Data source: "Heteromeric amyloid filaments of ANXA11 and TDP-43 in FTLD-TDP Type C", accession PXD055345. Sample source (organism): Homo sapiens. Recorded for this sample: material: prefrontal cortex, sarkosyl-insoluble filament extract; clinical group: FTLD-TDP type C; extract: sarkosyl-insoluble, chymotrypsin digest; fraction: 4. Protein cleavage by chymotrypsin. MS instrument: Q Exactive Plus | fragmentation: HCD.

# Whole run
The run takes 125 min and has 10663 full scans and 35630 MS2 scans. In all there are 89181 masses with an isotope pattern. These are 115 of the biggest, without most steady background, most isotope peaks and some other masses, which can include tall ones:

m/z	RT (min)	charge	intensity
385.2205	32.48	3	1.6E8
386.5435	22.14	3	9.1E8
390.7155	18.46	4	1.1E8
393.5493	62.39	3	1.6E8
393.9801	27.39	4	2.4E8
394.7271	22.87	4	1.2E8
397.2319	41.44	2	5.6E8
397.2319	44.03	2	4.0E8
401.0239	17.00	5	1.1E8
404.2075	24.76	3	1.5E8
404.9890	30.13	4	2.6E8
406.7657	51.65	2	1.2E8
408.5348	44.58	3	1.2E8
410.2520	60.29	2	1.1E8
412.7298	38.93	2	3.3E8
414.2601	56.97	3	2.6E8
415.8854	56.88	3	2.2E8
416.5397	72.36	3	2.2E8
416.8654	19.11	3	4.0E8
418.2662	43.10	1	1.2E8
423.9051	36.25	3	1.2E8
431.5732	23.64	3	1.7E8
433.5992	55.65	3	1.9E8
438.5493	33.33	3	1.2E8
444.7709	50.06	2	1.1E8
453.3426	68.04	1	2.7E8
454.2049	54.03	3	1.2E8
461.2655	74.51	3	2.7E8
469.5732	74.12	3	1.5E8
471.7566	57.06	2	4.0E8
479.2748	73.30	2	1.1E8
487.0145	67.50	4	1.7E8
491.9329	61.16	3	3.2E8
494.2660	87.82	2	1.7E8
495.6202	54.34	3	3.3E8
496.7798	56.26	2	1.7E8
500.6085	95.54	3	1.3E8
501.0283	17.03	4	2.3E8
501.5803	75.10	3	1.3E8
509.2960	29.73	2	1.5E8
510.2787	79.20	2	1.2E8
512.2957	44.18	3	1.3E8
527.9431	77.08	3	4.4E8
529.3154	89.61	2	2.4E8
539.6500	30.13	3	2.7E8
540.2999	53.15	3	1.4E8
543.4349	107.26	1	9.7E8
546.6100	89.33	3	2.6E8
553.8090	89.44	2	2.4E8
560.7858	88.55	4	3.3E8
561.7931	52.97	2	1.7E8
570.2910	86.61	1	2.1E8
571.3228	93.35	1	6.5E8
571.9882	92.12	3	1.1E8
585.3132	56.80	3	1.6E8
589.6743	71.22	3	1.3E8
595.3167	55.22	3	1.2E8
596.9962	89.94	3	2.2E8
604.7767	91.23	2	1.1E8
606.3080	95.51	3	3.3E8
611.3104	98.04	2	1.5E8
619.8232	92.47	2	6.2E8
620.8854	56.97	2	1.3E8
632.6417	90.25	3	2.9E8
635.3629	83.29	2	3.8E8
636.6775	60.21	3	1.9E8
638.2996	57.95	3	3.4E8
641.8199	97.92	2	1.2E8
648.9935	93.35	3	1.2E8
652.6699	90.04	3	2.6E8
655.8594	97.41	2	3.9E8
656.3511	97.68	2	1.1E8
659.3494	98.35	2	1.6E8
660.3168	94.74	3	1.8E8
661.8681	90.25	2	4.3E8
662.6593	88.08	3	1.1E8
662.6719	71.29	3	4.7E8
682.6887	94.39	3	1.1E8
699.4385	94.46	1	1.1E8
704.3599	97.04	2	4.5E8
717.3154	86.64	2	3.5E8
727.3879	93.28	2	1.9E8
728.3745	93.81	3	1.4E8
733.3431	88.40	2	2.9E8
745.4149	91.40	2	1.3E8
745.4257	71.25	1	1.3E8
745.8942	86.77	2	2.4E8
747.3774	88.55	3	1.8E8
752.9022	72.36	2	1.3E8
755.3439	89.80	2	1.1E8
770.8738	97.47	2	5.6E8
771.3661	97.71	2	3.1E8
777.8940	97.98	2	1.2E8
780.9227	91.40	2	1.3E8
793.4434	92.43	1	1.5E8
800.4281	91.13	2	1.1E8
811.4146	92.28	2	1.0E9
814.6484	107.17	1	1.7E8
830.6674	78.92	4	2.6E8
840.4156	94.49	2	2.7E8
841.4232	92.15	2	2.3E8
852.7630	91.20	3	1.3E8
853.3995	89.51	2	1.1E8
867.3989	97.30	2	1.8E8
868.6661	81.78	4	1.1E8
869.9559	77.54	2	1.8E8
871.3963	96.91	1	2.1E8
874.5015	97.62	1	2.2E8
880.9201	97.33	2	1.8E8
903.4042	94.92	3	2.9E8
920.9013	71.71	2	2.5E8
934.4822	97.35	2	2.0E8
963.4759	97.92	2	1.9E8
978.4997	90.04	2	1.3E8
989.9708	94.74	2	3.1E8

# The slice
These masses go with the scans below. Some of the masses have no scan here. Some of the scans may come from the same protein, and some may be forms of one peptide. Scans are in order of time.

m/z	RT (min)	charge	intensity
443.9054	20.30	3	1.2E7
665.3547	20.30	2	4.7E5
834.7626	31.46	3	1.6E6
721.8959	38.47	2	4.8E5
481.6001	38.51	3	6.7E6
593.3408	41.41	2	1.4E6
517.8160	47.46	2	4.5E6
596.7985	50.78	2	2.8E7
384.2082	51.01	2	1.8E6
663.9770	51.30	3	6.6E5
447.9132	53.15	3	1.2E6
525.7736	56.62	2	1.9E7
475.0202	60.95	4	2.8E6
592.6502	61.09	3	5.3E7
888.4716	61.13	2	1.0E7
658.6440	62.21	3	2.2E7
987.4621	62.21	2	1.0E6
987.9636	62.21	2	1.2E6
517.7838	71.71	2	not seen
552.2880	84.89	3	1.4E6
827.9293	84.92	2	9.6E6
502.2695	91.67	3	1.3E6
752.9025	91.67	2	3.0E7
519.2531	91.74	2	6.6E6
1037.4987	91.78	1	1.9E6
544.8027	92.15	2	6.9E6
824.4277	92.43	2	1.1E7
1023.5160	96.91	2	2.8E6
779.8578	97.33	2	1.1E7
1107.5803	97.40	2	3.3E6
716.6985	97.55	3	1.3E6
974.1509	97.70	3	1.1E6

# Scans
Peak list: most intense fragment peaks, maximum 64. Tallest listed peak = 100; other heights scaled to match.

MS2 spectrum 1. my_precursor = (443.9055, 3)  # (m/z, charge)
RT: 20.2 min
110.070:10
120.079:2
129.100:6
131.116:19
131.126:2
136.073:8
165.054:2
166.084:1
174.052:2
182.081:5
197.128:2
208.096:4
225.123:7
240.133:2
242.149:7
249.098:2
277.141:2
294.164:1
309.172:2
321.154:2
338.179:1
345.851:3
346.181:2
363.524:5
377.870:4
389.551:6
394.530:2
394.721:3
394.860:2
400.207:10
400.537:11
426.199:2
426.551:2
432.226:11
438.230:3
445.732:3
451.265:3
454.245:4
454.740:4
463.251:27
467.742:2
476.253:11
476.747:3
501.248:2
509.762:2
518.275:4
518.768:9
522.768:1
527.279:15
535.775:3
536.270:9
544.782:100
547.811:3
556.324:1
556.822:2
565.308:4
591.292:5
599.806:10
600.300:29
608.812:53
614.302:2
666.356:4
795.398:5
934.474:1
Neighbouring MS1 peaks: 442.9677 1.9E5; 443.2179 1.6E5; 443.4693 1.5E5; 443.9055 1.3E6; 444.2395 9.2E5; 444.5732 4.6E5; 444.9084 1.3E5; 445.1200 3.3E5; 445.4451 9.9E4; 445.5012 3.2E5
Marked peaks:
y1 +Y: 182.081
y2 +R: 338.179
y3 +L: 451.265
y4 +N: 565.308
y5 +T: 666.356
y6 +E: 795.398
y7++ +R: 476.253
y8++ +H: 544.782
y8+++: 363.524
y9++ +Q: 608.812
b2 +LQ: 242.149
y2-NH3: 321.154
y7-NH3: 934.474
y7-NH3++: 467.742
y8-H2O++: 535.775
y8-NH3++: 536.270
y9-H2O++: 599.806
y9-NH3++: 600.300
b2-NH3: 225.123
parent-NH3+++: 438.230
internal HR: 294.164
immonium H: 110.070
immonium Y: 136.073
Ranking: {"LQHRETNLRY": "99%"}
From: AP-2 complex subunit alpha-1 (AP2A1, O95782) (or a close relative)

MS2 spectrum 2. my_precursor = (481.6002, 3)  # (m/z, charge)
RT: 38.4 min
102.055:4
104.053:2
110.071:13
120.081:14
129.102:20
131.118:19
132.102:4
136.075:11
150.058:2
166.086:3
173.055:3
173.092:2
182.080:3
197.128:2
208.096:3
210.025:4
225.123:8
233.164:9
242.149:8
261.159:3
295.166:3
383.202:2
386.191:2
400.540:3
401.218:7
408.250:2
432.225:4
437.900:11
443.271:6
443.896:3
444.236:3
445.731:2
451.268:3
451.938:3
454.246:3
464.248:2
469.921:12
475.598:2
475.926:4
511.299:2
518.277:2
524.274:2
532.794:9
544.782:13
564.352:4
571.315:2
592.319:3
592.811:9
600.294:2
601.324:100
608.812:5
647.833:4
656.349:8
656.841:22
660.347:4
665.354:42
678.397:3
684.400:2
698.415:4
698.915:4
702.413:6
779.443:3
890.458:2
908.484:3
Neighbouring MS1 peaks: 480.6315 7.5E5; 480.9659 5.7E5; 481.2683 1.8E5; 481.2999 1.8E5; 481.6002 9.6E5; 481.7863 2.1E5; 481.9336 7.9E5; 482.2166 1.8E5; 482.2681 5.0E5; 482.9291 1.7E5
Compared with scan 1, the neutral mass is about 113.08 Da heavier. The peaks in common include scan 1's b2. Moved by the same mass: scan 1's y1 to 295.166 (y2 here), y2 to 451.268 (y3 here), y3 to 564.352 (y4 here), y4 to 678.397 (y5 here), y5 to 779.443 (y6 here).
Marked peaks:
y1 +L: 132.102
y2 +Y: 295.166
y3 +R: 451.268
y4 +L: 564.352
y5 +N: 678.397
y6 +T: 779.443
y7 +E: 908.484
y8++ +R: 532.794
y9++ +H: 601.324
y9+++: 401.218
y10++ +Q: 665.354
b2 +LQ: 242.149
b6++: 383.202
b10++: 656.349
y7-H2O: 890.458
y8-NH3++: 524.274
y9-H2O++: 592.319
y9-NH3++: 592.811
y10-NH3++: 656.841
b2-NH3: 225.123
b4-NH3: 518.277
b10-NH3++: 647.833
parent-H2O+++: 475.598
parent-NH3+++: 475.926
immonium E: 102.055
immonium H: 110.071
immonium Y: 136.075
Ranking: {"LQHRETNLRYL": "99%"}
From: AP-2 complex subunit alpha-1 (AP2A1, O95782) (or a close relative)

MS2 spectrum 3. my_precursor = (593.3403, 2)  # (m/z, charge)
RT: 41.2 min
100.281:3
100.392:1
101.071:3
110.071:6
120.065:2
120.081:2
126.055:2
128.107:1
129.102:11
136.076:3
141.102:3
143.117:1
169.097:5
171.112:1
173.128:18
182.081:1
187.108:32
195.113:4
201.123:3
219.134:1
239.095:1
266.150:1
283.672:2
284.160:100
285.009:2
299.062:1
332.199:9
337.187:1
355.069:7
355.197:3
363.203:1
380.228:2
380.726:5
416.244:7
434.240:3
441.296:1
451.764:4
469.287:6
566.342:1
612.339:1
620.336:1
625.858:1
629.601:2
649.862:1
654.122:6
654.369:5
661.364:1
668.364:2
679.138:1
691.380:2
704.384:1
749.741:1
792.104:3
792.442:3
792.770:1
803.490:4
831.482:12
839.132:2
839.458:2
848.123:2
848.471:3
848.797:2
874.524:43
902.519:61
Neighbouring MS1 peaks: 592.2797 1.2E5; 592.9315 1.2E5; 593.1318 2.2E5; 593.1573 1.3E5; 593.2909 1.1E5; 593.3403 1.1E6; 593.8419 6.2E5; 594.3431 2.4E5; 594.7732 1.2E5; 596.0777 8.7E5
Marked peaks:
y2 +PA: 187.108
y3 +P: 284.160
y4 +A: 355.197
y7 +PPA: 620.336
b2 +GL: 171.112
b5 +RAA: 469.287
b6 +P: 566.342
b6++: 283.672
b7++ +P: 332.199
b8++ +P: 380.726
b9 +A: 831.482
b9++: 416.244
b10 +A: 902.519
b10++: 451.764
y2-H2O: 169.097
y3-H2O: 266.150
y4-H2O: 337.187
a2: 143.117
a5: 441.296
a9: 803.490
a10: 874.524
internal PP: 195.113
internal APPP: 363.203
internal PPPAA: 434.240
Ranking: {"GLRAAPPPAAPPA": "99%"}
From: AP-2 complex subunit alpha-1 (AP2A1, O95782)

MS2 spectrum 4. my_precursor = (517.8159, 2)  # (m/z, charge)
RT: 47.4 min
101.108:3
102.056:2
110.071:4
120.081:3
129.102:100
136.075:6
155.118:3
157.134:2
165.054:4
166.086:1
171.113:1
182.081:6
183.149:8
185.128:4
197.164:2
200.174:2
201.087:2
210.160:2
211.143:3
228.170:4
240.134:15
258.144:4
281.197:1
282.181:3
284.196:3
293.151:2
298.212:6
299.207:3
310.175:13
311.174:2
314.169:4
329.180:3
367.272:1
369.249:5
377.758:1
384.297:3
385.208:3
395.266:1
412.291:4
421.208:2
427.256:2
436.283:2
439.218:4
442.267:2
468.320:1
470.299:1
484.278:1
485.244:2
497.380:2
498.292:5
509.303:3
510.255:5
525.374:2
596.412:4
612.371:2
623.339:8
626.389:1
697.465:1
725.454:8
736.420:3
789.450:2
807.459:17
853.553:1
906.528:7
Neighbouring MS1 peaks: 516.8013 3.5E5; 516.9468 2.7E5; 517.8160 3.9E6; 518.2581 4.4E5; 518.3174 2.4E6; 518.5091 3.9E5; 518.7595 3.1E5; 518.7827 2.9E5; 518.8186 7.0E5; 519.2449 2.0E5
Marked peaks:
y1 +Y: 182.081
y2 +K: 310.175
y3 +E: 439.218
y4 +A: 510.255
y5 +L: 623.339
y6 +I: 736.420
y7 +A: 807.459
y8 +V: 906.528
b2 +KV: 228.170
b3 +A: 299.207
b4 +I: 412.291
b5 +L: 525.374
b6 +A: 596.412
b7 +E: 725.454
b8 +K: 853.553
y2-NH3: 293.151
y3-H2O: 421.208
y7-H2O: 789.450
b2-H2O: 210.160
b2-NH3: 211.143
b3-H2O: 281.197
b3-NH3: 282.181
b4-NH3: 395.266
a1: 101.108
a2: 200.174
a4: 384.297
a5: 497.380
parent-NH3++: 509.303
internal VAI: 284.196
internal AIL: 298.212
internal LAE: 314.169
internal AEK: 329.180
internal AILA: 369.249
internal ILAE: 427.256
internal LAEK: 442.267
immonium E: 102.056
immonium Y: 136.075
Ranking: {"KVAILAEKY": "99%"}
From: AP-2 complex subunit alpha-1 (AP2A1, O95782) (or a close relative)

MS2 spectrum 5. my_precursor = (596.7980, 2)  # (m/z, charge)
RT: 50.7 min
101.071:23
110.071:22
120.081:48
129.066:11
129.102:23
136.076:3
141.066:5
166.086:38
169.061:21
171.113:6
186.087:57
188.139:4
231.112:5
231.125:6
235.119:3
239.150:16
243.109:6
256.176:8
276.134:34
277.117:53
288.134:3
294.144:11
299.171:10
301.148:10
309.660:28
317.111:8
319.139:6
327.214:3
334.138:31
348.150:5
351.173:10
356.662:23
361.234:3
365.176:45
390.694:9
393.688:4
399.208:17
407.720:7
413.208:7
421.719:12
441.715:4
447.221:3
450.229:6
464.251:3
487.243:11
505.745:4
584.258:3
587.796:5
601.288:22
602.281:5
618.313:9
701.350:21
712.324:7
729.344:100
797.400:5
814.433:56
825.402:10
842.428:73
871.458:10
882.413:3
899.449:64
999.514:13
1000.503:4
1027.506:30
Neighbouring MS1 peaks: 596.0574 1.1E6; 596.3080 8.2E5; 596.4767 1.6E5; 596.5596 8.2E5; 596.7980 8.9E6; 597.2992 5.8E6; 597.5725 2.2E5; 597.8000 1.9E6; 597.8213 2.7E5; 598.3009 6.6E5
Marked peaks:
y1 +F: 166.086
y2 +Q: 294.144
y4 +LG: 464.251
b2 +VR: 256.176
b3 +A: 327.214
b4 +C[Carbamidomethyl]: 487.243
b5 +N: 601.288
b5++: 301.148
b6 +Q: 729.344
b6++: 365.176
b7 +L: 842.428
b7++: 421.719
b8 +G: 899.449
b8++: 450.229
b9 +Q: 1027.506
y2-H2O: 276.134
y2-NH3: 277.117
y3-NH3: 334.138
y4-NH3: 447.221
b2-NH3: 239.150
b5-NH3: 584.258
b6-NH3: 712.324
b6-NH3++: 356.662
b7-NH3: 825.402
b7-NH3++: 413.208
b8-NH3++: 441.715
b9-NH3++: 505.745
a6: 701.350
a7: 814.433
a8: 871.458
a9: 999.514
parent-H2O++: 587.796
internal LG: 171.113
internal GQ: 186.087
internal NQ: 243.109
internal QLG: 299.171
immonium Q: 101.071
immonium F: 120.081
Ranking: {"VRAC[Carbamidomethyl]NQLGQF": "99%"}
From: AP-2 complex subunit alpha-1 (AP2A1, O95782) (or a close relative)

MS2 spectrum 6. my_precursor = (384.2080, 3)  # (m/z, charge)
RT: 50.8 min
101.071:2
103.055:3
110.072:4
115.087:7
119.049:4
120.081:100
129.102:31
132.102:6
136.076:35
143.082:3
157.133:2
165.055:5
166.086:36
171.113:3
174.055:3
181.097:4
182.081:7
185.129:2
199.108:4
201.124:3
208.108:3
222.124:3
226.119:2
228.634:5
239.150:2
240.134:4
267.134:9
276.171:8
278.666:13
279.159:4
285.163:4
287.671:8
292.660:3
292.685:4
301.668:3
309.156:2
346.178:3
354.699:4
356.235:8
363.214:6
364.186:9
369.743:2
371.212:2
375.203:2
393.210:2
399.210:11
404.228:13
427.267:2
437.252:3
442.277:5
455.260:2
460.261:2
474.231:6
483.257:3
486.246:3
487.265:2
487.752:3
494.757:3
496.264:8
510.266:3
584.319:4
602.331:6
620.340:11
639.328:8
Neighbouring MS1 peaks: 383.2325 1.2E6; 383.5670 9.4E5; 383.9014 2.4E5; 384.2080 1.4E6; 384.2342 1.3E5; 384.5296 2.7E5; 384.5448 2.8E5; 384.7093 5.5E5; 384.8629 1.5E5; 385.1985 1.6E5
Marked peaks:
y1 +L: 132.102
y5: 639.328
b2 +RQ: 285.163
b3 +N: 399.210
b6++ +LGR: 363.214
b8++ +MY: 510.266
b6-NH3++: 354.699
a3: 371.212
immonium Q: 101.071
immonium Y: 136.076
Ranking: {"RQNLGRMYL": "35%", "RQNLGRM[Oxidation]FI": "20%"}
More than one sequence is compatible with the scan.
From: AP-2 complex subunit alpha-1 (AP2A1, O95782), if the peptide is right

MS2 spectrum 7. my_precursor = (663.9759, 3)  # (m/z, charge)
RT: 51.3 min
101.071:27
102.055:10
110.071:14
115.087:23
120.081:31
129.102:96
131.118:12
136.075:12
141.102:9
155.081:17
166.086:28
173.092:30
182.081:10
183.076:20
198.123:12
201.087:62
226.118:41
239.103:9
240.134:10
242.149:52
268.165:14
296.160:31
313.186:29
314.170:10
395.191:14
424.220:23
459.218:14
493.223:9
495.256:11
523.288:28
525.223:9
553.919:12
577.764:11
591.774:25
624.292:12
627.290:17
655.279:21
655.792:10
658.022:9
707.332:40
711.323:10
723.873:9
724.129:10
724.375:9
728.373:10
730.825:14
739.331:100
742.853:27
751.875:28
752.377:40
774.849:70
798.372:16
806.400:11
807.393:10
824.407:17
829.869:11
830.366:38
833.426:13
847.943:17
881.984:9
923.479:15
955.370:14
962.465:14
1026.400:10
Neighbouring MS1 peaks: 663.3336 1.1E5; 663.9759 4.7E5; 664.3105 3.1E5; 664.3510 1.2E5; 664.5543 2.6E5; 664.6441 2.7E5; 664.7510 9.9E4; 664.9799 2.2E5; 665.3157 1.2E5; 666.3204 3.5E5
Marked peaks:
y1 +Y: 182.081
y2 +G: 239.103
y4 +VG: 395.191
y5 +K: 523.288
y11++: 655.279
y13++ +PA: 739.331
y14++ +A: 774.849
b2 +EA: 201.087
b3 +L: 314.170
b14++: 798.372
y13-CH4SO++: 707.332
y14-CH4SO++: 742.853
y15-H2O++: 829.869
y15-NH3++: 830.366
b2-H2O: 183.076
b3-H2O: 296.160
b4-H2O: 424.220
b5-H2O: 495.256
a1: 102.055
a2: 173.092
internal APA: 240.134
internal LQ: 242.149
internal ALQ: 313.186
immonium Q: 101.071
immonium H: 110.071
immonium Y: 136.075
Ranking: {"EALQAPAC[Carbamidomethyl]HENM[Oxidation]VKVGGY": "99%"}
From: AP-2 complex subunit alpha-1 (AP2A1, O95782)

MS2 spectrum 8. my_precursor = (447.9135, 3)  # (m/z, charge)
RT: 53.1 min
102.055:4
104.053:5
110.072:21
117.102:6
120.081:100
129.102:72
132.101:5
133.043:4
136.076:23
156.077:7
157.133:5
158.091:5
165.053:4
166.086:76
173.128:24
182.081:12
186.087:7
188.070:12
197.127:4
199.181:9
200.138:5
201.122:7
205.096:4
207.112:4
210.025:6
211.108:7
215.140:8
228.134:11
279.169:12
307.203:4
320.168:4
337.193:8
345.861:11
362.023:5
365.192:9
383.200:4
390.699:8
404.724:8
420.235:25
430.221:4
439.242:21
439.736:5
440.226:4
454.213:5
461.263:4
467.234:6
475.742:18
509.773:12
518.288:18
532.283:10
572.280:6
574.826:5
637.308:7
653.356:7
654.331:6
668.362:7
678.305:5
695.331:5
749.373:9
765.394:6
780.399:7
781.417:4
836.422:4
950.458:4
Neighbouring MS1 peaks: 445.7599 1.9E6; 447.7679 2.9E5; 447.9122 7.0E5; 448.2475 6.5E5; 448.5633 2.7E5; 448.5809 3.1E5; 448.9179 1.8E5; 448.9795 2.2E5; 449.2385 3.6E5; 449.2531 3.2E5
Marked peaks:
y1 +F: 166.086
y2 +L: 279.169
b2 +VQ: 228.134
b3 +H: 365.192
b6 +SNA: 637.308
b7 +K: 765.394
b7++: 383.200
b8++ +N: 440.226
b9++ +A: 475.742
b10++ +I: 532.283
b2-NH3: 211.108
b9-NH3++: 467.234
a2: 200.138
a3: 337.193
internal NA-CO: 158.091
internal NA: 186.087
immonium H: 110.072
immonium F: 120.081
Ranking: {"VQHSNAKNAILF": "99%"}
From: AP-2 complex subunit alpha-1 (AP2A1, O95782)

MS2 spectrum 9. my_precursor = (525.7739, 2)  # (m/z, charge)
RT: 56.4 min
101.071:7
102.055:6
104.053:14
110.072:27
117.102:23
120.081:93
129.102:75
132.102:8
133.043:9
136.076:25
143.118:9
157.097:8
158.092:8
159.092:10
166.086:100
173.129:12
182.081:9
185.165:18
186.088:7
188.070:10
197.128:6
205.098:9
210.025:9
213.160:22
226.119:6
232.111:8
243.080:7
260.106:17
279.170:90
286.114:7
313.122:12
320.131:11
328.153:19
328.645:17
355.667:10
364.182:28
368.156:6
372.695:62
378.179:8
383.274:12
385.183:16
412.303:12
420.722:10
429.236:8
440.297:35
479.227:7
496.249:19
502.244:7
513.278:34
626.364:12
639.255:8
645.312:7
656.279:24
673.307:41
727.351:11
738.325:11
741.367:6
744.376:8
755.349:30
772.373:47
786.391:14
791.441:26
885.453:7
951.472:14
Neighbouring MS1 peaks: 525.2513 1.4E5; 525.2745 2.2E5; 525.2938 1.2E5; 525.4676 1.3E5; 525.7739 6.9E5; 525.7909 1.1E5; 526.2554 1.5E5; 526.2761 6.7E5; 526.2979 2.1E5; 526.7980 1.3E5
Marked peaks:
y1 +F: 166.086
y2 +L: 279.170
y7: 791.441
y8 +C[Carbamidomethyl]: 951.472
b2 +VC[Carbamidomethyl]: 260.106
b4 +KN: 502.244
b6 +NG: 673.307
b7 +V: 772.373
b8 +L: 885.453
b6-NH3: 656.279
b6-H2O++: 328.153
b6-NH3++: 328.645
b7-NH3: 755.349
b7-NH3++: 378.179
a2: 232.111
a6: 645.312
a7: 744.376
internal GV-CO: 129.102
internal GV: 157.097
internal VL-CO: 185.165
internal VL: 213.160
internal NNG: 286.114
internal NNGV: 385.183
immonium F: 120.081
immonium C(cam): 133.043
Ranking: {"VC[Carbamidomethyl]KNNGVLF": "99%"}
From: AP-2 complex subunit alpha-1 (AP2A1, O95782) (or a close relative)

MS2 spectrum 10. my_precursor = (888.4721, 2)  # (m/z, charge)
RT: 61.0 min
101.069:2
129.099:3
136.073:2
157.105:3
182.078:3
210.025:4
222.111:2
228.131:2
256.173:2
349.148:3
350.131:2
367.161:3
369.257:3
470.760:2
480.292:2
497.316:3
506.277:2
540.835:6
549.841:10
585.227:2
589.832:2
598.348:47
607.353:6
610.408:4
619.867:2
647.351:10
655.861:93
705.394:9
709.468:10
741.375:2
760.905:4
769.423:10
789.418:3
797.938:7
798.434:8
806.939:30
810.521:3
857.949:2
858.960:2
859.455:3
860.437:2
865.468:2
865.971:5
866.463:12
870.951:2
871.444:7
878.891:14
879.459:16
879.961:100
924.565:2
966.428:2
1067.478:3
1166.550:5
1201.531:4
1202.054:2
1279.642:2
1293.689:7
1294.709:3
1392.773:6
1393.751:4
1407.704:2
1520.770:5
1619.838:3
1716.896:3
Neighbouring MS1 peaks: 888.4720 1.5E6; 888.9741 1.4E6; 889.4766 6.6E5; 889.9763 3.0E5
Marked peaks:
y1 +Y: 182.078
y3 +QG: 367.161
y8: 966.428
y9 +T: 1067.478
y10 +V: 1166.550
y11 +I: 1279.642
y12 +Q: 1407.704
y13 +L: 1520.770
y14 +V: 1619.838
b2 +RV: 256.173
b3 +L: 369.257
b4 +Q: 497.316
b5 +I: 610.408
b6 +V: 709.468
b7 +T: 810.521
b8 +N: 924.565
b9++ +R: 540.835
b10++ +D: 598.348
b11++ +D: 655.861
b12++ +V: 705.394
b13++ +Q: 769.423
b14++ +G: 797.938
y3-H2O: 349.148
y3-NH3: 350.131
b4-NH3: 480.292
b10-NH3++: 589.832
b11-NH3: 1293.689
b11-NH3++: 647.351
b12-NH3: 1392.773
b13-NH3++: 760.905
b14-NH3++: 789.418
parent-H2O++: 879.459
parent-NH3++: 879.961
immonium Y: 136.073
b14++ isotope: 798.434
Ranking: {"RVLQIVTNRDDVQGY": "99%"}
From: AP-2 complex subunit alpha-1 (AP2A1, O95782)

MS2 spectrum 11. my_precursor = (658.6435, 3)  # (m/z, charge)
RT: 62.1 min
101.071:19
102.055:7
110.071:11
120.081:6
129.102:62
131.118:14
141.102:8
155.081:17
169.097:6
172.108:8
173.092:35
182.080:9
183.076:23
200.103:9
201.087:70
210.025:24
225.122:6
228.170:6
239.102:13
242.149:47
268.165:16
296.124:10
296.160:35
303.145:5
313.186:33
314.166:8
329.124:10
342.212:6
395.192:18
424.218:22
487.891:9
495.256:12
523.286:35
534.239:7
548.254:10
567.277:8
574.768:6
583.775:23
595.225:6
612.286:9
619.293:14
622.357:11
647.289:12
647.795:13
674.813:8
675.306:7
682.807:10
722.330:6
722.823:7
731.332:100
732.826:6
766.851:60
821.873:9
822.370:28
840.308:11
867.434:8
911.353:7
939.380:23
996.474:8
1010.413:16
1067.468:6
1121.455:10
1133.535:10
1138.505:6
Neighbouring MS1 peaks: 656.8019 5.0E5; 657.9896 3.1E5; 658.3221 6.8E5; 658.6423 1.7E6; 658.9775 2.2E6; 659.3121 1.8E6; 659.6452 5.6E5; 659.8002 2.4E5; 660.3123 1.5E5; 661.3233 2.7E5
Against scan 7, this peptide measures about 16.00 Da lighter. Recurring here: that scan's b2, b3, y1, y2, y4 and y5. Shifted by that mass, divided by the ion's charge: that scan's y11++ to 647.289, y13++ to 731.332, y14++ to 766.851.
Marked peaks:
y1 +Y: 182.080
y2 +G: 239.102
y3 +G: 296.124
y4 +V: 395.192
y5 +K: 523.286
y6 +V: 622.357
y8 +NM: 867.434
y9 +E: 996.474
y10 +H: 1133.535
y10++: 567.277
y11++ +C[Carbamidomethyl]: 647.289
y12++ +A: 682.807
y13++ +P: 731.332
y14++ +A: 766.851
b2 +EA: 201.087
b3 +L: 314.166
y13-H2O++: 722.330
y13-NH3++: 722.823
y15-H2O++: 821.873
y15-NH3++: 822.370
b2-H2O: 183.076
b3-H2O: 296.160
b4-H2O: 424.218
b5-H2O: 495.256
a1: 102.055
a2: 173.092
internal AP-CO: 141.102
internal AP: 169.097
internal QA-CO: 172.108
internal QA: 200.103
internal VK: 228.170
internal LQ: 242.149
internal ALQ: 313.186
internal PAC[Carbamidomethyl]: 329.124
internal KVGG: 342.212
internal PAC[Carbamidomethyl]HE: 595.225
immonium Q: 101.071
immonium H: 110.071
y11++ isotope: 647.795
Ranking: {"EALQAPAC[Carbamidomethyl]HENMVKVGGY": "99%"}
From: AP-2 complex subunit alpha-1 (AP2A1, O95782)

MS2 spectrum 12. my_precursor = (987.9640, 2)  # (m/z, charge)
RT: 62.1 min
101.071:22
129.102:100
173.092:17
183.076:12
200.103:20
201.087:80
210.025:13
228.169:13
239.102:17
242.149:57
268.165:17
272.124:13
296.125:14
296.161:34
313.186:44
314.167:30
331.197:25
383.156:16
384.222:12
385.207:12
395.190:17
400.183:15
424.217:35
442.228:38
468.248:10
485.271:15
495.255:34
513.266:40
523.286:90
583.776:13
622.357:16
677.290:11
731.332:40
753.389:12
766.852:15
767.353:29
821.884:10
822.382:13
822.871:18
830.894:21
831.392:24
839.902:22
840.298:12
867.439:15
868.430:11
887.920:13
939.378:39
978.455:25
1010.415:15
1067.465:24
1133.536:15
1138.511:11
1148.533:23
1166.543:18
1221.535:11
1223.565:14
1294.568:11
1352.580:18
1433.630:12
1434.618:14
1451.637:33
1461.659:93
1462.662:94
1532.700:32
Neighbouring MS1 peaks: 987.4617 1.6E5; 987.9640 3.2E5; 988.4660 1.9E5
Marked peaks:
y2 +GY: 239.102
y3 +G: 296.125
y4 +V: 395.190
y5 +K: 523.286
y6 +V: 622.357
y7 +M: 753.389
y8 +N: 867.439
y10 +HE: 1133.536
y13 +PAC[Carbamidomethyl]: 1461.659
y13++: 731.332
y14 +A: 1532.700
y14++: 766.852
b2 +EA: 201.087
b3 +L: 314.167
b4 +Q: 442.228
b5 +A: 513.266
b9: 978.455
b11 +EN: 1221.535
b12 +M: 1352.580
b13 +V: 1451.637
b15++ +KV: 839.902
y15-H2O++: 821.884
b2-H2O: 183.076
b3-H2O: 296.161
b4-H2O: 424.217
b5-H2O: 495.255
b13-H2O: 1433.630
b13-NH3: 1434.618
b15-NH3++: 831.392
b17-H2O++: 887.920
a2: 173.092
a5: 485.271
internal QA: 200.103
internal VK: 228.169
internal LQ: 242.149
internal ALQ: 313.186
internal ALQA: 384.222
immonium Q: 101.071
y14++ isotope: 767.353
y15-H2O++ isotope: 822.382
y13 isotope: 1462.662
Ranking: {"EALQAPAC[Carbamidomethyl]HENMVKVGGY at M+1": "99%"}
From: AP-2 complex subunit alpha-1 (AP2A1, O95782)

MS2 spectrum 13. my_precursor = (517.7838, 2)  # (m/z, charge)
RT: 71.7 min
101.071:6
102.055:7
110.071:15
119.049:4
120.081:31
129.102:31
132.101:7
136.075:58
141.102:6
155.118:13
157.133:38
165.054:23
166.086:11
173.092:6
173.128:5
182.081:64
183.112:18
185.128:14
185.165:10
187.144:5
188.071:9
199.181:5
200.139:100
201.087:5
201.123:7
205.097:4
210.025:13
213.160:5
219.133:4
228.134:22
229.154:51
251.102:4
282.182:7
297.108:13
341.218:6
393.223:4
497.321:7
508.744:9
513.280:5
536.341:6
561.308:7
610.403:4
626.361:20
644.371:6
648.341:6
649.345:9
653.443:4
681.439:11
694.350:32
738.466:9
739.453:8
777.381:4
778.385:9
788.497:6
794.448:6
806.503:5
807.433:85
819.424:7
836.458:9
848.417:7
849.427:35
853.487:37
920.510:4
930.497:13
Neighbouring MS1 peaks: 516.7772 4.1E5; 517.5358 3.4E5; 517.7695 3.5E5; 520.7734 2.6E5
Marked peaks:
y1 +Y: 182.081
y2 +D: 297.108
y6: 694.350
y7 +I: 807.433
y8 +L: 920.510
b2 +NL: 228.134
b3 +I: 341.218
b4 +R: 497.321
b5 +I: 610.403
b6 +A: 681.439
b7 +G: 738.466
b8 +D: 853.487
b8-NH3: 836.458
a2: 200.139
a6: 653.443
internal IA-CO: 157.133
internal IA: 185.128
immonium Y: 136.075
Ranking: {"NLIRIAGDY": "99%"}
From: AP-2 complex subunit alpha-1 (AP2A1, O95782) (or a close relative)

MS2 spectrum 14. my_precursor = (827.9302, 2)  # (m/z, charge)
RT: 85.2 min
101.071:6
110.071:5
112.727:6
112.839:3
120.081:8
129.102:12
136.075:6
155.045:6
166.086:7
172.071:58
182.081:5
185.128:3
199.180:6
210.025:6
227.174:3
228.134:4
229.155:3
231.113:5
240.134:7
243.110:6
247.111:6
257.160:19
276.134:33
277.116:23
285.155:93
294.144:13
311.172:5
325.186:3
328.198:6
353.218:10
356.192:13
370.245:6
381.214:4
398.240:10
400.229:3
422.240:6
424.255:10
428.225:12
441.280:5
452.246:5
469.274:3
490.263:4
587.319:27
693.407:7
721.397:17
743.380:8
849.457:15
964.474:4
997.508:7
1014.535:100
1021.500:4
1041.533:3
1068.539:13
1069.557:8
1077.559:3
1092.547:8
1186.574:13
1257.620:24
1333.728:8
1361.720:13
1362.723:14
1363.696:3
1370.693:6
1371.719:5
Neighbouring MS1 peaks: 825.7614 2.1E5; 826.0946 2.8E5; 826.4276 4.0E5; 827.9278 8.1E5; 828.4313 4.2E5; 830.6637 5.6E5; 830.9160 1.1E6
Marked peaks:
y1 +F: 166.086
y2 +Q: 294.144
y4 +PV: 490.263
y5 +P: 587.319
y9: 1014.535
y11 +GD: 1186.574
y12 +A: 1257.620
y13 +I: 1370.693
b2 +GN: 172.071
b3 +L: 285.155
b4 +I: 398.240
b5 +A: 469.274
b11: 1068.539
b14 +PPV: 1361.720
y2-H2O: 276.134
y2-NH3: 277.116
y7-H2O: 743.380
y9-NH3: 997.508
b2-NH3: 155.045
b4-NH3: 381.214
b5-NH3: 452.246
b10-NH3: 964.474
a3: 257.160
a4: 370.245
a5: 441.280
a14: 1333.728
internal IA: 185.128
internal LI-CO: 199.180
internal LI: 227.174
internal NL: 228.134
internal PVQ: 325.186
internal PPVQ: 422.240
internal PRSS: 428.225
immonium Q: 101.071
immonium F: 120.081
b14 isotope: 1362.723
Ranking: {"GNLIAGDPRSSPPVQF": "99%"}
From: AP-2 complex subunit alpha-1 (AP2A1, O95782)

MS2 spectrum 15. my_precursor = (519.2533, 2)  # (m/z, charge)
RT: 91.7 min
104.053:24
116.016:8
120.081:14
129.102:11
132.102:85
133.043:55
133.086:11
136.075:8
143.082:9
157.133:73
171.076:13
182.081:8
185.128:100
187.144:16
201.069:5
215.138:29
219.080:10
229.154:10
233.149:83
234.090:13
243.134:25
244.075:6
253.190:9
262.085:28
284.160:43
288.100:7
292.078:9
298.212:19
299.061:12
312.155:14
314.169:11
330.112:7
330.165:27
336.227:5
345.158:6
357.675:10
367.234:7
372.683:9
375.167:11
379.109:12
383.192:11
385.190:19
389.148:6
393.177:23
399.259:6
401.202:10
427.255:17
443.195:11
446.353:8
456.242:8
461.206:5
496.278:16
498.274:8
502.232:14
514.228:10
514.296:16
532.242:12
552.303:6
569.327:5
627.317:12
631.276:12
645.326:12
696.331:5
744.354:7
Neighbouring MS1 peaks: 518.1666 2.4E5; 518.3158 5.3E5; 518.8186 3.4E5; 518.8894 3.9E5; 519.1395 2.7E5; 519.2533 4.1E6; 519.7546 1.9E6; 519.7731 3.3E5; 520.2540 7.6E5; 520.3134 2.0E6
Marked peaks:
y1 +L: 132.102
y2 +T: 233.149
y3 +C[Carbamidomethyl]: 393.177
b2 +LA: 185.128
b3 +L: 298.212
b4 +E: 427.255
b6 +SM: 645.326
y2-H2O: 215.138
y3-H2O: 375.167
b5-H2O: 496.278
b6-H2O: 627.317
a2: 157.133
a4: 399.259
internal SM-H2O: 201.069
internal SM: 219.080
internal C[Carbamidomethyl]T-CO: 234.090
internal LE: 243.134
internal C[Carbamidomethyl]T-H2O: 244.075
internal C[Carbamidomethyl]T: 262.085
internal MC[Carbamidomethyl]: 292.078
internal LES-H2O: 312.155
internal ALE: 314.169
internal LES: 330.165
internal SMC[Carbamidomethyl]: 379.109
internal ALES: 401.202
internal LESM: 461.206
immonium M: 104.053
immonium C(cam): 133.043
Ranking: {"LALESMC[Carbamidomethyl]TL": "99%"}
From: AP-2 complex subunit alpha-1 (AP2A1, O95782) (or a close relative)

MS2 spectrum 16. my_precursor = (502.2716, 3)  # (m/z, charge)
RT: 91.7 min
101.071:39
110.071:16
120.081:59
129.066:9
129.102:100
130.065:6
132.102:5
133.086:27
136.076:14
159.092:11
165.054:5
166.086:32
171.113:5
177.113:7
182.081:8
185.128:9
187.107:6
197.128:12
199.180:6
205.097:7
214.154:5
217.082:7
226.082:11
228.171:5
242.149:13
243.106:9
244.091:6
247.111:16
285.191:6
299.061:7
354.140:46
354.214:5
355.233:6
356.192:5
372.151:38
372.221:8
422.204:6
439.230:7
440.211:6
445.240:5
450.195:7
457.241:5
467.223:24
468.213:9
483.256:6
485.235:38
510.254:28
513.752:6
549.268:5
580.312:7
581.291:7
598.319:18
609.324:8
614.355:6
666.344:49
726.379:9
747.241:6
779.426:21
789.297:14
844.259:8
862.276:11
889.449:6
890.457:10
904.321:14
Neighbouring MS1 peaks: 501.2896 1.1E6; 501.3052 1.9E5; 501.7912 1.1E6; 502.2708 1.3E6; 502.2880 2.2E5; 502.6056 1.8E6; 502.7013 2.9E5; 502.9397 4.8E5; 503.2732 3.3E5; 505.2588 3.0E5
Marked peaks:
y1 +F: 166.086
y4 +KSE: 510.254
y5 +V: 609.324
y6 +G: 666.344
y7 +I: 779.426
b2 +EN: 244.091
b3 +Q: 372.151
b4 +L: 485.235
b5 +L: 598.319
b6 +Q: 726.379
y8-NH3: 890.457
y8-H2O++: 445.240
b2-H2O: 226.082
b3-H2O: 354.140
b4-H2O: 467.223
b4-NH3: 468.213
b5-H2O: 580.312
b5-NH3: 581.291
a4: 457.241
internal IG: 171.113
internal QL-CO: 214.154
internal SE: 217.082
internal VK: 228.171
internal QL: 242.149
internal GVK: 285.191
internal QLL: 355.233
internal NQL: 356.192
internal GVKS: 372.221
immonium Q: 101.071
immonium F: 120.081
Ranking: {"ENQLLQIGVKSEF": "99%"}
From: AP-2 complex subunit alpha-1 (AP2A1, O95782)

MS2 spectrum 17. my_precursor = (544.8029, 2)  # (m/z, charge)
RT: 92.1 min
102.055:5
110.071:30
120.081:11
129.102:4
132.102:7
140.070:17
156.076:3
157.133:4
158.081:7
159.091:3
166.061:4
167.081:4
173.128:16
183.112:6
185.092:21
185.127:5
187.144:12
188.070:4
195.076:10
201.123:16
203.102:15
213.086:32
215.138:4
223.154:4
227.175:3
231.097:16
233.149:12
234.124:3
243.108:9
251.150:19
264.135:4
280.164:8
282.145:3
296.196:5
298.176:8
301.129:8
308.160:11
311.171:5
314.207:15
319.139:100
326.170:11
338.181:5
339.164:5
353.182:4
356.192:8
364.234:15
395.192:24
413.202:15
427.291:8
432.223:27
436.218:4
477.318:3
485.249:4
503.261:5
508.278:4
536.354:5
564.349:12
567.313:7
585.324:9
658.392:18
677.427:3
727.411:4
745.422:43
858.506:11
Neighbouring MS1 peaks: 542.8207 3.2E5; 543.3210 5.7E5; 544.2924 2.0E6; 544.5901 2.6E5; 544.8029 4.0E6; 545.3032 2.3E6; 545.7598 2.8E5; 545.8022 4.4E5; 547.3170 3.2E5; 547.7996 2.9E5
Marked peaks:
y2 +HY: 319.139
y3 +I: 432.223
y5 +LI: 658.392
y6 +S: 745.422
y7 +I: 858.506
b2 +ET: 231.097
y2-H2O: 301.129
y6-H2O: 727.411
b2-H2O: 213.086
b3-H2O: 326.170
b4-H2O: 413.202
a1: 102.055
a2: 203.102
internal IS-CO: 173.128
internal IS-H2O: 183.112
internal TI-CO: 187.144
internal IS: 201.123
internal TI: 215.138
internal IH-CO: 223.154
internal LI: 227.175
internal IH: 251.150
internal ISL-H2O: 296.196
internal ISL: 314.207
internal IIH: 364.234
internal ISLI: 427.291
internal LIIH: 477.318
immonium H: 110.071
Ranking: {"ETISLIIHY": "95%"}
From: AP-2 complex subunit alpha-1 (AP2A1, O95782)

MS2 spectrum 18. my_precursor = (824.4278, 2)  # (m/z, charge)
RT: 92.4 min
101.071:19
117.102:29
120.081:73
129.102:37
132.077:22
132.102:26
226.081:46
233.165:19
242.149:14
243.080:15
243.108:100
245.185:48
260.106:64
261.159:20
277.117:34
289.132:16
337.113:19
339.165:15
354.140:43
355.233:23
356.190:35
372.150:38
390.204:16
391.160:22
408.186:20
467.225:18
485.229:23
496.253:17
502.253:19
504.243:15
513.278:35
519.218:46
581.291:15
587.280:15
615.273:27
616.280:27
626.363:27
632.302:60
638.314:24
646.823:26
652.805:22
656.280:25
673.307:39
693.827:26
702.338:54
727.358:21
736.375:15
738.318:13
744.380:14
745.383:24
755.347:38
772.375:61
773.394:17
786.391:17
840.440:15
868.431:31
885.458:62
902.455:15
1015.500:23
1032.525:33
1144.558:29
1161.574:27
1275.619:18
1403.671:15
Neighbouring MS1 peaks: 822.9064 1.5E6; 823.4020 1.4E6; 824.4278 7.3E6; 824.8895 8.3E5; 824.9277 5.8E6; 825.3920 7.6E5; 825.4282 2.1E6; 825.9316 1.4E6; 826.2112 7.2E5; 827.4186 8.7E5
Relative to scan 9, the neutral mass is about 597.31 Da heavier. Shared peaks include that scan's b2, b6, b7 and b8.
Marked peaks:
y1 +L: 132.102
y2 +L: 245.185
b2 +VC[Carbamidomethyl]: 260.106
b5 +KNN: 616.280
b6 +G: 673.307
b7 +V: 772.375
b8 +L: 885.458
b9 +F: 1032.525
b10 +E: 1161.574
b10++: 581.291
b11 +N: 1275.619
b11++: 638.314
b12 +Q: 1403.671
b12++: 702.338
y3-H2O: 355.233
y6-H2O: 745.383
b6-NH3: 656.280
b7-NH3: 755.347
b8-NH3: 868.431
b9-NH3: 1015.500
b12-NH3++: 693.827
a7: 744.380
internal LF-CO: 233.165
internal QL: 242.149
internal NQ: 243.108
internal LF: 261.159
internal FE: 277.117
internal C[Carbamidomethyl]K: 289.132
internal ENQ-H2O: 354.140
internal NQL: 356.190
internal ENQ: 372.150
internal LFE: 390.204
internal FEN: 391.160
internal LFEN: 504.243
internal FENQ: 519.218
immonium Q: 101.071
immonium F: 120.081
Ranking: {"VC[Carbamidomethyl]KNNGVLFENQLL": "99%"}
From: AP-2 complex subunit alpha-1 (AP2A1, O95782) (or a close relative)

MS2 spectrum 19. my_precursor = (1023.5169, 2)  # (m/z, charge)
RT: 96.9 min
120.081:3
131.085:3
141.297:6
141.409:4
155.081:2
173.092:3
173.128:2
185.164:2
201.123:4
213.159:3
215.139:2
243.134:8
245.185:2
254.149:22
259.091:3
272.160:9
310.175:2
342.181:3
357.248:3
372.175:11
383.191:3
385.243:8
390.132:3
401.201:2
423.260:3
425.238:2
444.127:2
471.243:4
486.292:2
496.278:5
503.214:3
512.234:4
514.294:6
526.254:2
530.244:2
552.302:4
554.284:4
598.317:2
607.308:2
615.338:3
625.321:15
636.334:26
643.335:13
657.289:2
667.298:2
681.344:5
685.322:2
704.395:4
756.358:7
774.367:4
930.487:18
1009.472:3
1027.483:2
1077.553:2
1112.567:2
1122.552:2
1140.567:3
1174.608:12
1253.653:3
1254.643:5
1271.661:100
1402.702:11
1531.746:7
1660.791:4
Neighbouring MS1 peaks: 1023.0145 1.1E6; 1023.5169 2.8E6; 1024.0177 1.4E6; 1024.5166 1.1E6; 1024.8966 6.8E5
Marked peaks:
y2 +IL: 245.185
y6: 704.395
y8 +PE: 930.487
y9 +F: 1077.553
y10 +P: 1174.608
y11 +P: 1271.661
y11++: 636.334
y12 +M: 1402.702
y13 +E: 1531.746
y14 +E: 1660.791
b2 +AT: 173.092
b3 +V: 272.160
b4 +L: 385.243
b6 +EE: 643.335
b7 +M: 774.367
y11-H2O: 1253.653
y11-NH3: 1254.643
b2-H2O: 155.081
b3-H2O: 254.149
b5-H2O: 496.278
b6-H2O: 625.321
b7-H2O: 756.358
a4: 357.248
a6: 615.338
internal TV-CO: 173.128
internal VL-CO: 185.164
internal TV: 201.123
internal VL: 213.159
internal LE-CO: 215.139
internal LE: 243.134
internal EE: 259.091
internal PPF: 342.181
internal LEE: 372.175
internal EEM: 390.132
internal VLEE: 471.243
internal LEEM: 503.214
immonium F: 120.081
Ranking: {"ATVLEEMPPFPERESSIL at M+1": "99%"}
From: AP-2 complex subunit alpha-1 (AP2A1, O95782) (or a close relative)

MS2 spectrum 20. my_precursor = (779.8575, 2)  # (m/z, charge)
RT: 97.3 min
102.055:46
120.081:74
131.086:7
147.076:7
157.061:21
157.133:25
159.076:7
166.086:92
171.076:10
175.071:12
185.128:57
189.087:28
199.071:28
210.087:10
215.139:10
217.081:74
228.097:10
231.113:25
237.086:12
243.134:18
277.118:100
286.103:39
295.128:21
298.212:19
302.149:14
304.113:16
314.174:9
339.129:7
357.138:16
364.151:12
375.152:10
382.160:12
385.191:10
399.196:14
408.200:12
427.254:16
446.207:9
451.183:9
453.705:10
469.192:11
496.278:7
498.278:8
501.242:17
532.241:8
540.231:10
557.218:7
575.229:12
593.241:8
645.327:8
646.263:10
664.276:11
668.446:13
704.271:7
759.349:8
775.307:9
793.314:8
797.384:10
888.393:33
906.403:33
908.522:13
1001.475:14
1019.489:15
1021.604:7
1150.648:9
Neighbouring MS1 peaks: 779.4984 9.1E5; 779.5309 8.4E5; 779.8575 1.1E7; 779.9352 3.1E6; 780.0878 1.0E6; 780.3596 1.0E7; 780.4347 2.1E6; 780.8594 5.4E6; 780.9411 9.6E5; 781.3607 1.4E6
Against scan 15, this peptide measures about 521.21 Da heavier. Recurring here: that scan's b2, b3, b4 and b6.
Marked peaks:
y1 +F: 166.086
y2 +E: 295.128
y3 +S: 382.160
y4 +S: 469.192
y5 +A: 540.231
b2 +LA: 185.128
b3 +L: 298.212
b4 +E: 427.254
b6 +SM: 645.327
b8 +C[Carbamidomethyl]T: 906.403
b9 +L: 1019.489
y2-H2O: 277.118
y3-H2O: 364.151
y4-H2O: 451.183
b5-H2O: 496.278
b8-H2O: 888.393
b9-H2O: 1001.475
a2: 157.133
internal SS-CO: 147.076
internal SS-H2O: 157.061
internal AS: 159.076
internal SS: 175.071
internal ES-CO: 189.087
internal ES-H2O: 199.071
internal TL: 215.139
internal ES: 217.081
internal LE: 243.134
internal SSE-H2O: 286.103
internal SSE: 304.113
internal ASSE: 375.152
internal C[Carbamidomethyl]TLA: 446.207
immonium E: 102.055
immonium F: 120.081
Ranking: {"LALESMC[Carbamidomethyl]TLASSEF": "99%"}
From: AP-2 complex subunit alpha-1 (AP2A1, O95782) (or a close relative)

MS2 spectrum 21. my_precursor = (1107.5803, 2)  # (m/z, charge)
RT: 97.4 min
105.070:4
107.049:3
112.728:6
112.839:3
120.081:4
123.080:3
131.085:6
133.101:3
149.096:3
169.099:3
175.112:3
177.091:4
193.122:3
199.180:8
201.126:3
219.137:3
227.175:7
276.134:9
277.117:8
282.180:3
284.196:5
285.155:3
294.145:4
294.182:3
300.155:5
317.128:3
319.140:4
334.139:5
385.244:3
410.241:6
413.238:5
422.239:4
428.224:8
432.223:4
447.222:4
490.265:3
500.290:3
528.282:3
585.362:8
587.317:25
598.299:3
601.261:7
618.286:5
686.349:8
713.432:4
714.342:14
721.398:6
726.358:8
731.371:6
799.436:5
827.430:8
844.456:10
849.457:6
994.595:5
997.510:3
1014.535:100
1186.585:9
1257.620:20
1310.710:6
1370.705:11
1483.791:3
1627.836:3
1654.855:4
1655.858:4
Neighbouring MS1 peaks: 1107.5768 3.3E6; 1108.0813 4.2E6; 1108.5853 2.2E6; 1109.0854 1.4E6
Compared with scan 14, this peptide measures about 559.30 Da heavier. The peaks in common include that scan's y2, y4, y5, y9, y11, y12 and y13. Moved by the same mass: that scan's b2 to 731.371 (b7 here), b3 to 844.456 (b8 here), b11 to 1627.836 (b16 here).
Marked peaks:
y2 +QF: 294.145
y4 +PV: 490.265
y5 +P: 587.317
y9: 1014.535
y11 +GD: 1186.585
y12 +A: 1257.620
y13 +I: 1370.705
y14 +L: 1483.791
y16 +GN: 1654.855
b2 +IL: 227.175
b3 +G: 284.196
b4 +E: 413.238
b7 +FGN: 731.371
b8 +L: 844.456
b16: 1627.836
y2-H2O: 276.134
y2-NH3: 277.117
y9-NH3: 997.510
b7-NH3: 714.342
b8-NH3: 827.430
a2: 199.180
a4: 385.244
internal GNL: 285.155
internal PPV: 294.182
internal LGE: 300.155
internal FGN: 319.140
internal GEF: 334.139
internal PPVQ: 422.239
internal PRSS: 428.224
internal FGNL: 432.223
internal LGEF: 447.222
immonium F: 120.081
y16 isotope: 1655.858
Ranking: {"ILGEFGNLIAGDPRSSPPVQF": "99%"}
From: AP-2 complex subunit alpha-1 (AP2A1, O95782)

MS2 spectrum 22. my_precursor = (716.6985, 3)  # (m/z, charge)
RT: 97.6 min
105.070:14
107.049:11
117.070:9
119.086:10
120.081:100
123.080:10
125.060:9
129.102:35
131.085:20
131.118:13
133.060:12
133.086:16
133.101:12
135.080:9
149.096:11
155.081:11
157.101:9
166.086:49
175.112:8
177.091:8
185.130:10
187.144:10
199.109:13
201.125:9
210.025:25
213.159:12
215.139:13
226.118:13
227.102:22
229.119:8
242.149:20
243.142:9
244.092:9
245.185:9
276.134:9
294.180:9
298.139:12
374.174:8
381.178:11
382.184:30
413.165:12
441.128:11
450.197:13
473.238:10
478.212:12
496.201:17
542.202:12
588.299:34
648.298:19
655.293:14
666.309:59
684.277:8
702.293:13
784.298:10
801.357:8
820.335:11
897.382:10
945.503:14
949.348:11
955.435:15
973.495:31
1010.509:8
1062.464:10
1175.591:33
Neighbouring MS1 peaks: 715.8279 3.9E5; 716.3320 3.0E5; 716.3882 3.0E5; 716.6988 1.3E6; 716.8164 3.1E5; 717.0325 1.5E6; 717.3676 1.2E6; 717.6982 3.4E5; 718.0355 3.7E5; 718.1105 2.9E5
Marked peaks:
y1 +F: 166.086
y2 +K: 294.180
y10: 1175.591
y10++: 588.299
b2 +PG: 155.081
b4 +PE: 381.178
b5 +D: 496.201
b7 +IG: 666.309
b10 +PPI: 973.495
b7-H2O: 648.298
a10: 945.503
internal PEA: 298.139
internal PEAD: 413.165
internal PEADEL: 655.293
immonium F: 120.081
Ranking: {"PGPEDIGPPIPEADELLNKF": "90%"}
From: AP-2 complex subunit alpha-1 (AP2A1, O95782)

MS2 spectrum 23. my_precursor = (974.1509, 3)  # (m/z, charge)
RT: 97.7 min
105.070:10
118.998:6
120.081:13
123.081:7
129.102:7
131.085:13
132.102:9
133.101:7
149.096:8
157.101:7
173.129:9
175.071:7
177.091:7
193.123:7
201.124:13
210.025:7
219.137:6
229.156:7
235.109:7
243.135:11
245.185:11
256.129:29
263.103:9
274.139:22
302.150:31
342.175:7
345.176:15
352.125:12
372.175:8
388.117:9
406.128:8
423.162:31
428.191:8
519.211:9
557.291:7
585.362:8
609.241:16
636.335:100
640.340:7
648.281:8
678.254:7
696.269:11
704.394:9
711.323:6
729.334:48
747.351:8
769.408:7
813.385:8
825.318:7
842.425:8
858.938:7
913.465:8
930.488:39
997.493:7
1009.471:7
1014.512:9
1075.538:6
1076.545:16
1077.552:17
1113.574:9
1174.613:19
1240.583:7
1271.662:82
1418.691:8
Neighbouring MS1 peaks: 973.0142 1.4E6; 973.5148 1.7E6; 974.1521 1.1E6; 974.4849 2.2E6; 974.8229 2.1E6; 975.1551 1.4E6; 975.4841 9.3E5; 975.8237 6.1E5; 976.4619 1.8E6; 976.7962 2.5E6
Marked peaks:
y1 +L: 132.102
y2 +I: 245.185
y6: 704.394
y8 +PE: 930.488
y9 +F: 1077.552
y10 +P: 1174.613
y11 +P: 1271.662
y11++: 636.335
y12 +M[Oxidation]: 1418.691
b2 +SS: 175.071
b3 +V: 274.139
b4 +A: 345.176
b7 +STD: 648.281
b8 +V: 747.351
b3-H2O: 256.129
b8-H2O: 729.334
b9-H2O: 842.425
b10-H2O: 913.465
b11-H2O: 1014.512
b12-H2O: 1113.574
internal TV-CO: 173.129
internal TV: 201.124
internal LE: 243.135
internal LEE: 372.175
internal EEM[Oxidation]-H2O: 388.117
internal EEM[Oxidation]: 406.128
internal LEEM[Oxidation]: 519.211
immonium F: 120.081
Ranking: {"SSVASTDVLATVLEEM[Oxidation]PPFPERESSIL": "99%"}
From: AP-2 complex subunit alpha-1 (AP2A1, O95782)

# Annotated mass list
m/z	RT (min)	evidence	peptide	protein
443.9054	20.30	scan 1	LQHRETNLRY	AP2A1 (or a close relative)
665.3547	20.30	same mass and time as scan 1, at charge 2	LQHRETNLRY	AP2A1 (or a close relative)
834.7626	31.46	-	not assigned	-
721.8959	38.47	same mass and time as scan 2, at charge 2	LQHRETNLRYL	AP2A1 (or a close relative)
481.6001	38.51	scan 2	LQHRETNLRYL	AP2A1 (or a close relative)
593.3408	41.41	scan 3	GLRAAPPPAAPPA	AP2A1
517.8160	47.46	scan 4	KVAILAEKY	AP2A1 (or a close relative)
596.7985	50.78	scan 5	VRAC[Carbamidomethyl]NQLGQF	AP2A1 (or a close relative)
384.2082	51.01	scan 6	RQNLGRMYL (only a guess)	AP2A1, if the peptide is right
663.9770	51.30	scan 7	EALQAPAC[Carbamidomethyl]HENM[Oxidation]VKVGGY	AP2A1
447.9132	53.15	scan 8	VQHSNAKNAILF	AP2A1
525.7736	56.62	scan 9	VC[Carbamidomethyl]KNNGVLF	AP2A1 (or a close relative)
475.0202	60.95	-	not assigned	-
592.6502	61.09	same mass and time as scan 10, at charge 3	RVLQIVTNRDDVQGY	AP2A1
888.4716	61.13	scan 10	RVLQIVTNRDDVQGY	AP2A1
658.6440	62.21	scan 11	EALQAPAC[Carbamidomethyl]HENMVKVGGY	AP2A1
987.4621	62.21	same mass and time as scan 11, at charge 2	EALQAPAC[Carbamidomethyl]HENMVKVGGY	AP2A1
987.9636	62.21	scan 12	EALQAPAC[Carbamidomethyl]HENMVKVGGY at M+1	AP2A1
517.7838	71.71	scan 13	NLIRIAGDY	AP2A1 (or a close relative)
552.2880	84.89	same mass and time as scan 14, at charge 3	GNLIAGDPRSSPPVQF	AP2A1
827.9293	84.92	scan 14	GNLIAGDPRSSPPVQF	AP2A1
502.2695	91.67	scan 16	ENQLLQIGVKSEF	AP2A1
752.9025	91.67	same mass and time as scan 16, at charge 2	ENQLLQIGVKSEF	AP2A1
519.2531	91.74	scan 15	LALESMC[Carbamidomethyl]TL	AP2A1 (or a close relative)
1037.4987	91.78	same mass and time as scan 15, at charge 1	LALESMC[Carbamidomethyl]TL	AP2A1 (or a close relative)
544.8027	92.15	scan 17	ETISLIIHY	AP2A1
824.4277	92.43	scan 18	VC[Carbamidomethyl]KNNGVLFENQLL	AP2A1 (or a close relative)
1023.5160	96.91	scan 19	ATVLEEMPPFPERESSIL at M+1	AP2A1 (or a close relative)
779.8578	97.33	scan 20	LALESMC[Carbamidomethyl]TLASSEF	AP2A1 (or a close relative)
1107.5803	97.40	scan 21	ILGEFGNLIAGDPRSSPPVQF	AP2A1
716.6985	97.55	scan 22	PGPEDIGPPIPEADELLNKF	AP2A1
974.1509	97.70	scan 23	SSVASTDVLATVLEEM[Oxidation]PPFPERESSIL	AP2A1

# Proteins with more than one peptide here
- Scans 1, 2, 3, 4, 5, 7, 8, 9, 10, 11, 12, 13, 14, 15, 16, 17, 18, 19, 20, 21, 22 and 23: 20 peptides of AP-2 complex subunit alpha-1 (AP2A1, O95782). These scans cover residues 300-320, 328-361, 427-435, 448-456, 464-478, 485-523, 587-613, 662-674 and 728-769 of its 977 residues. 10 of the peptides could also come from a close relative. Scan 6 may belong here too.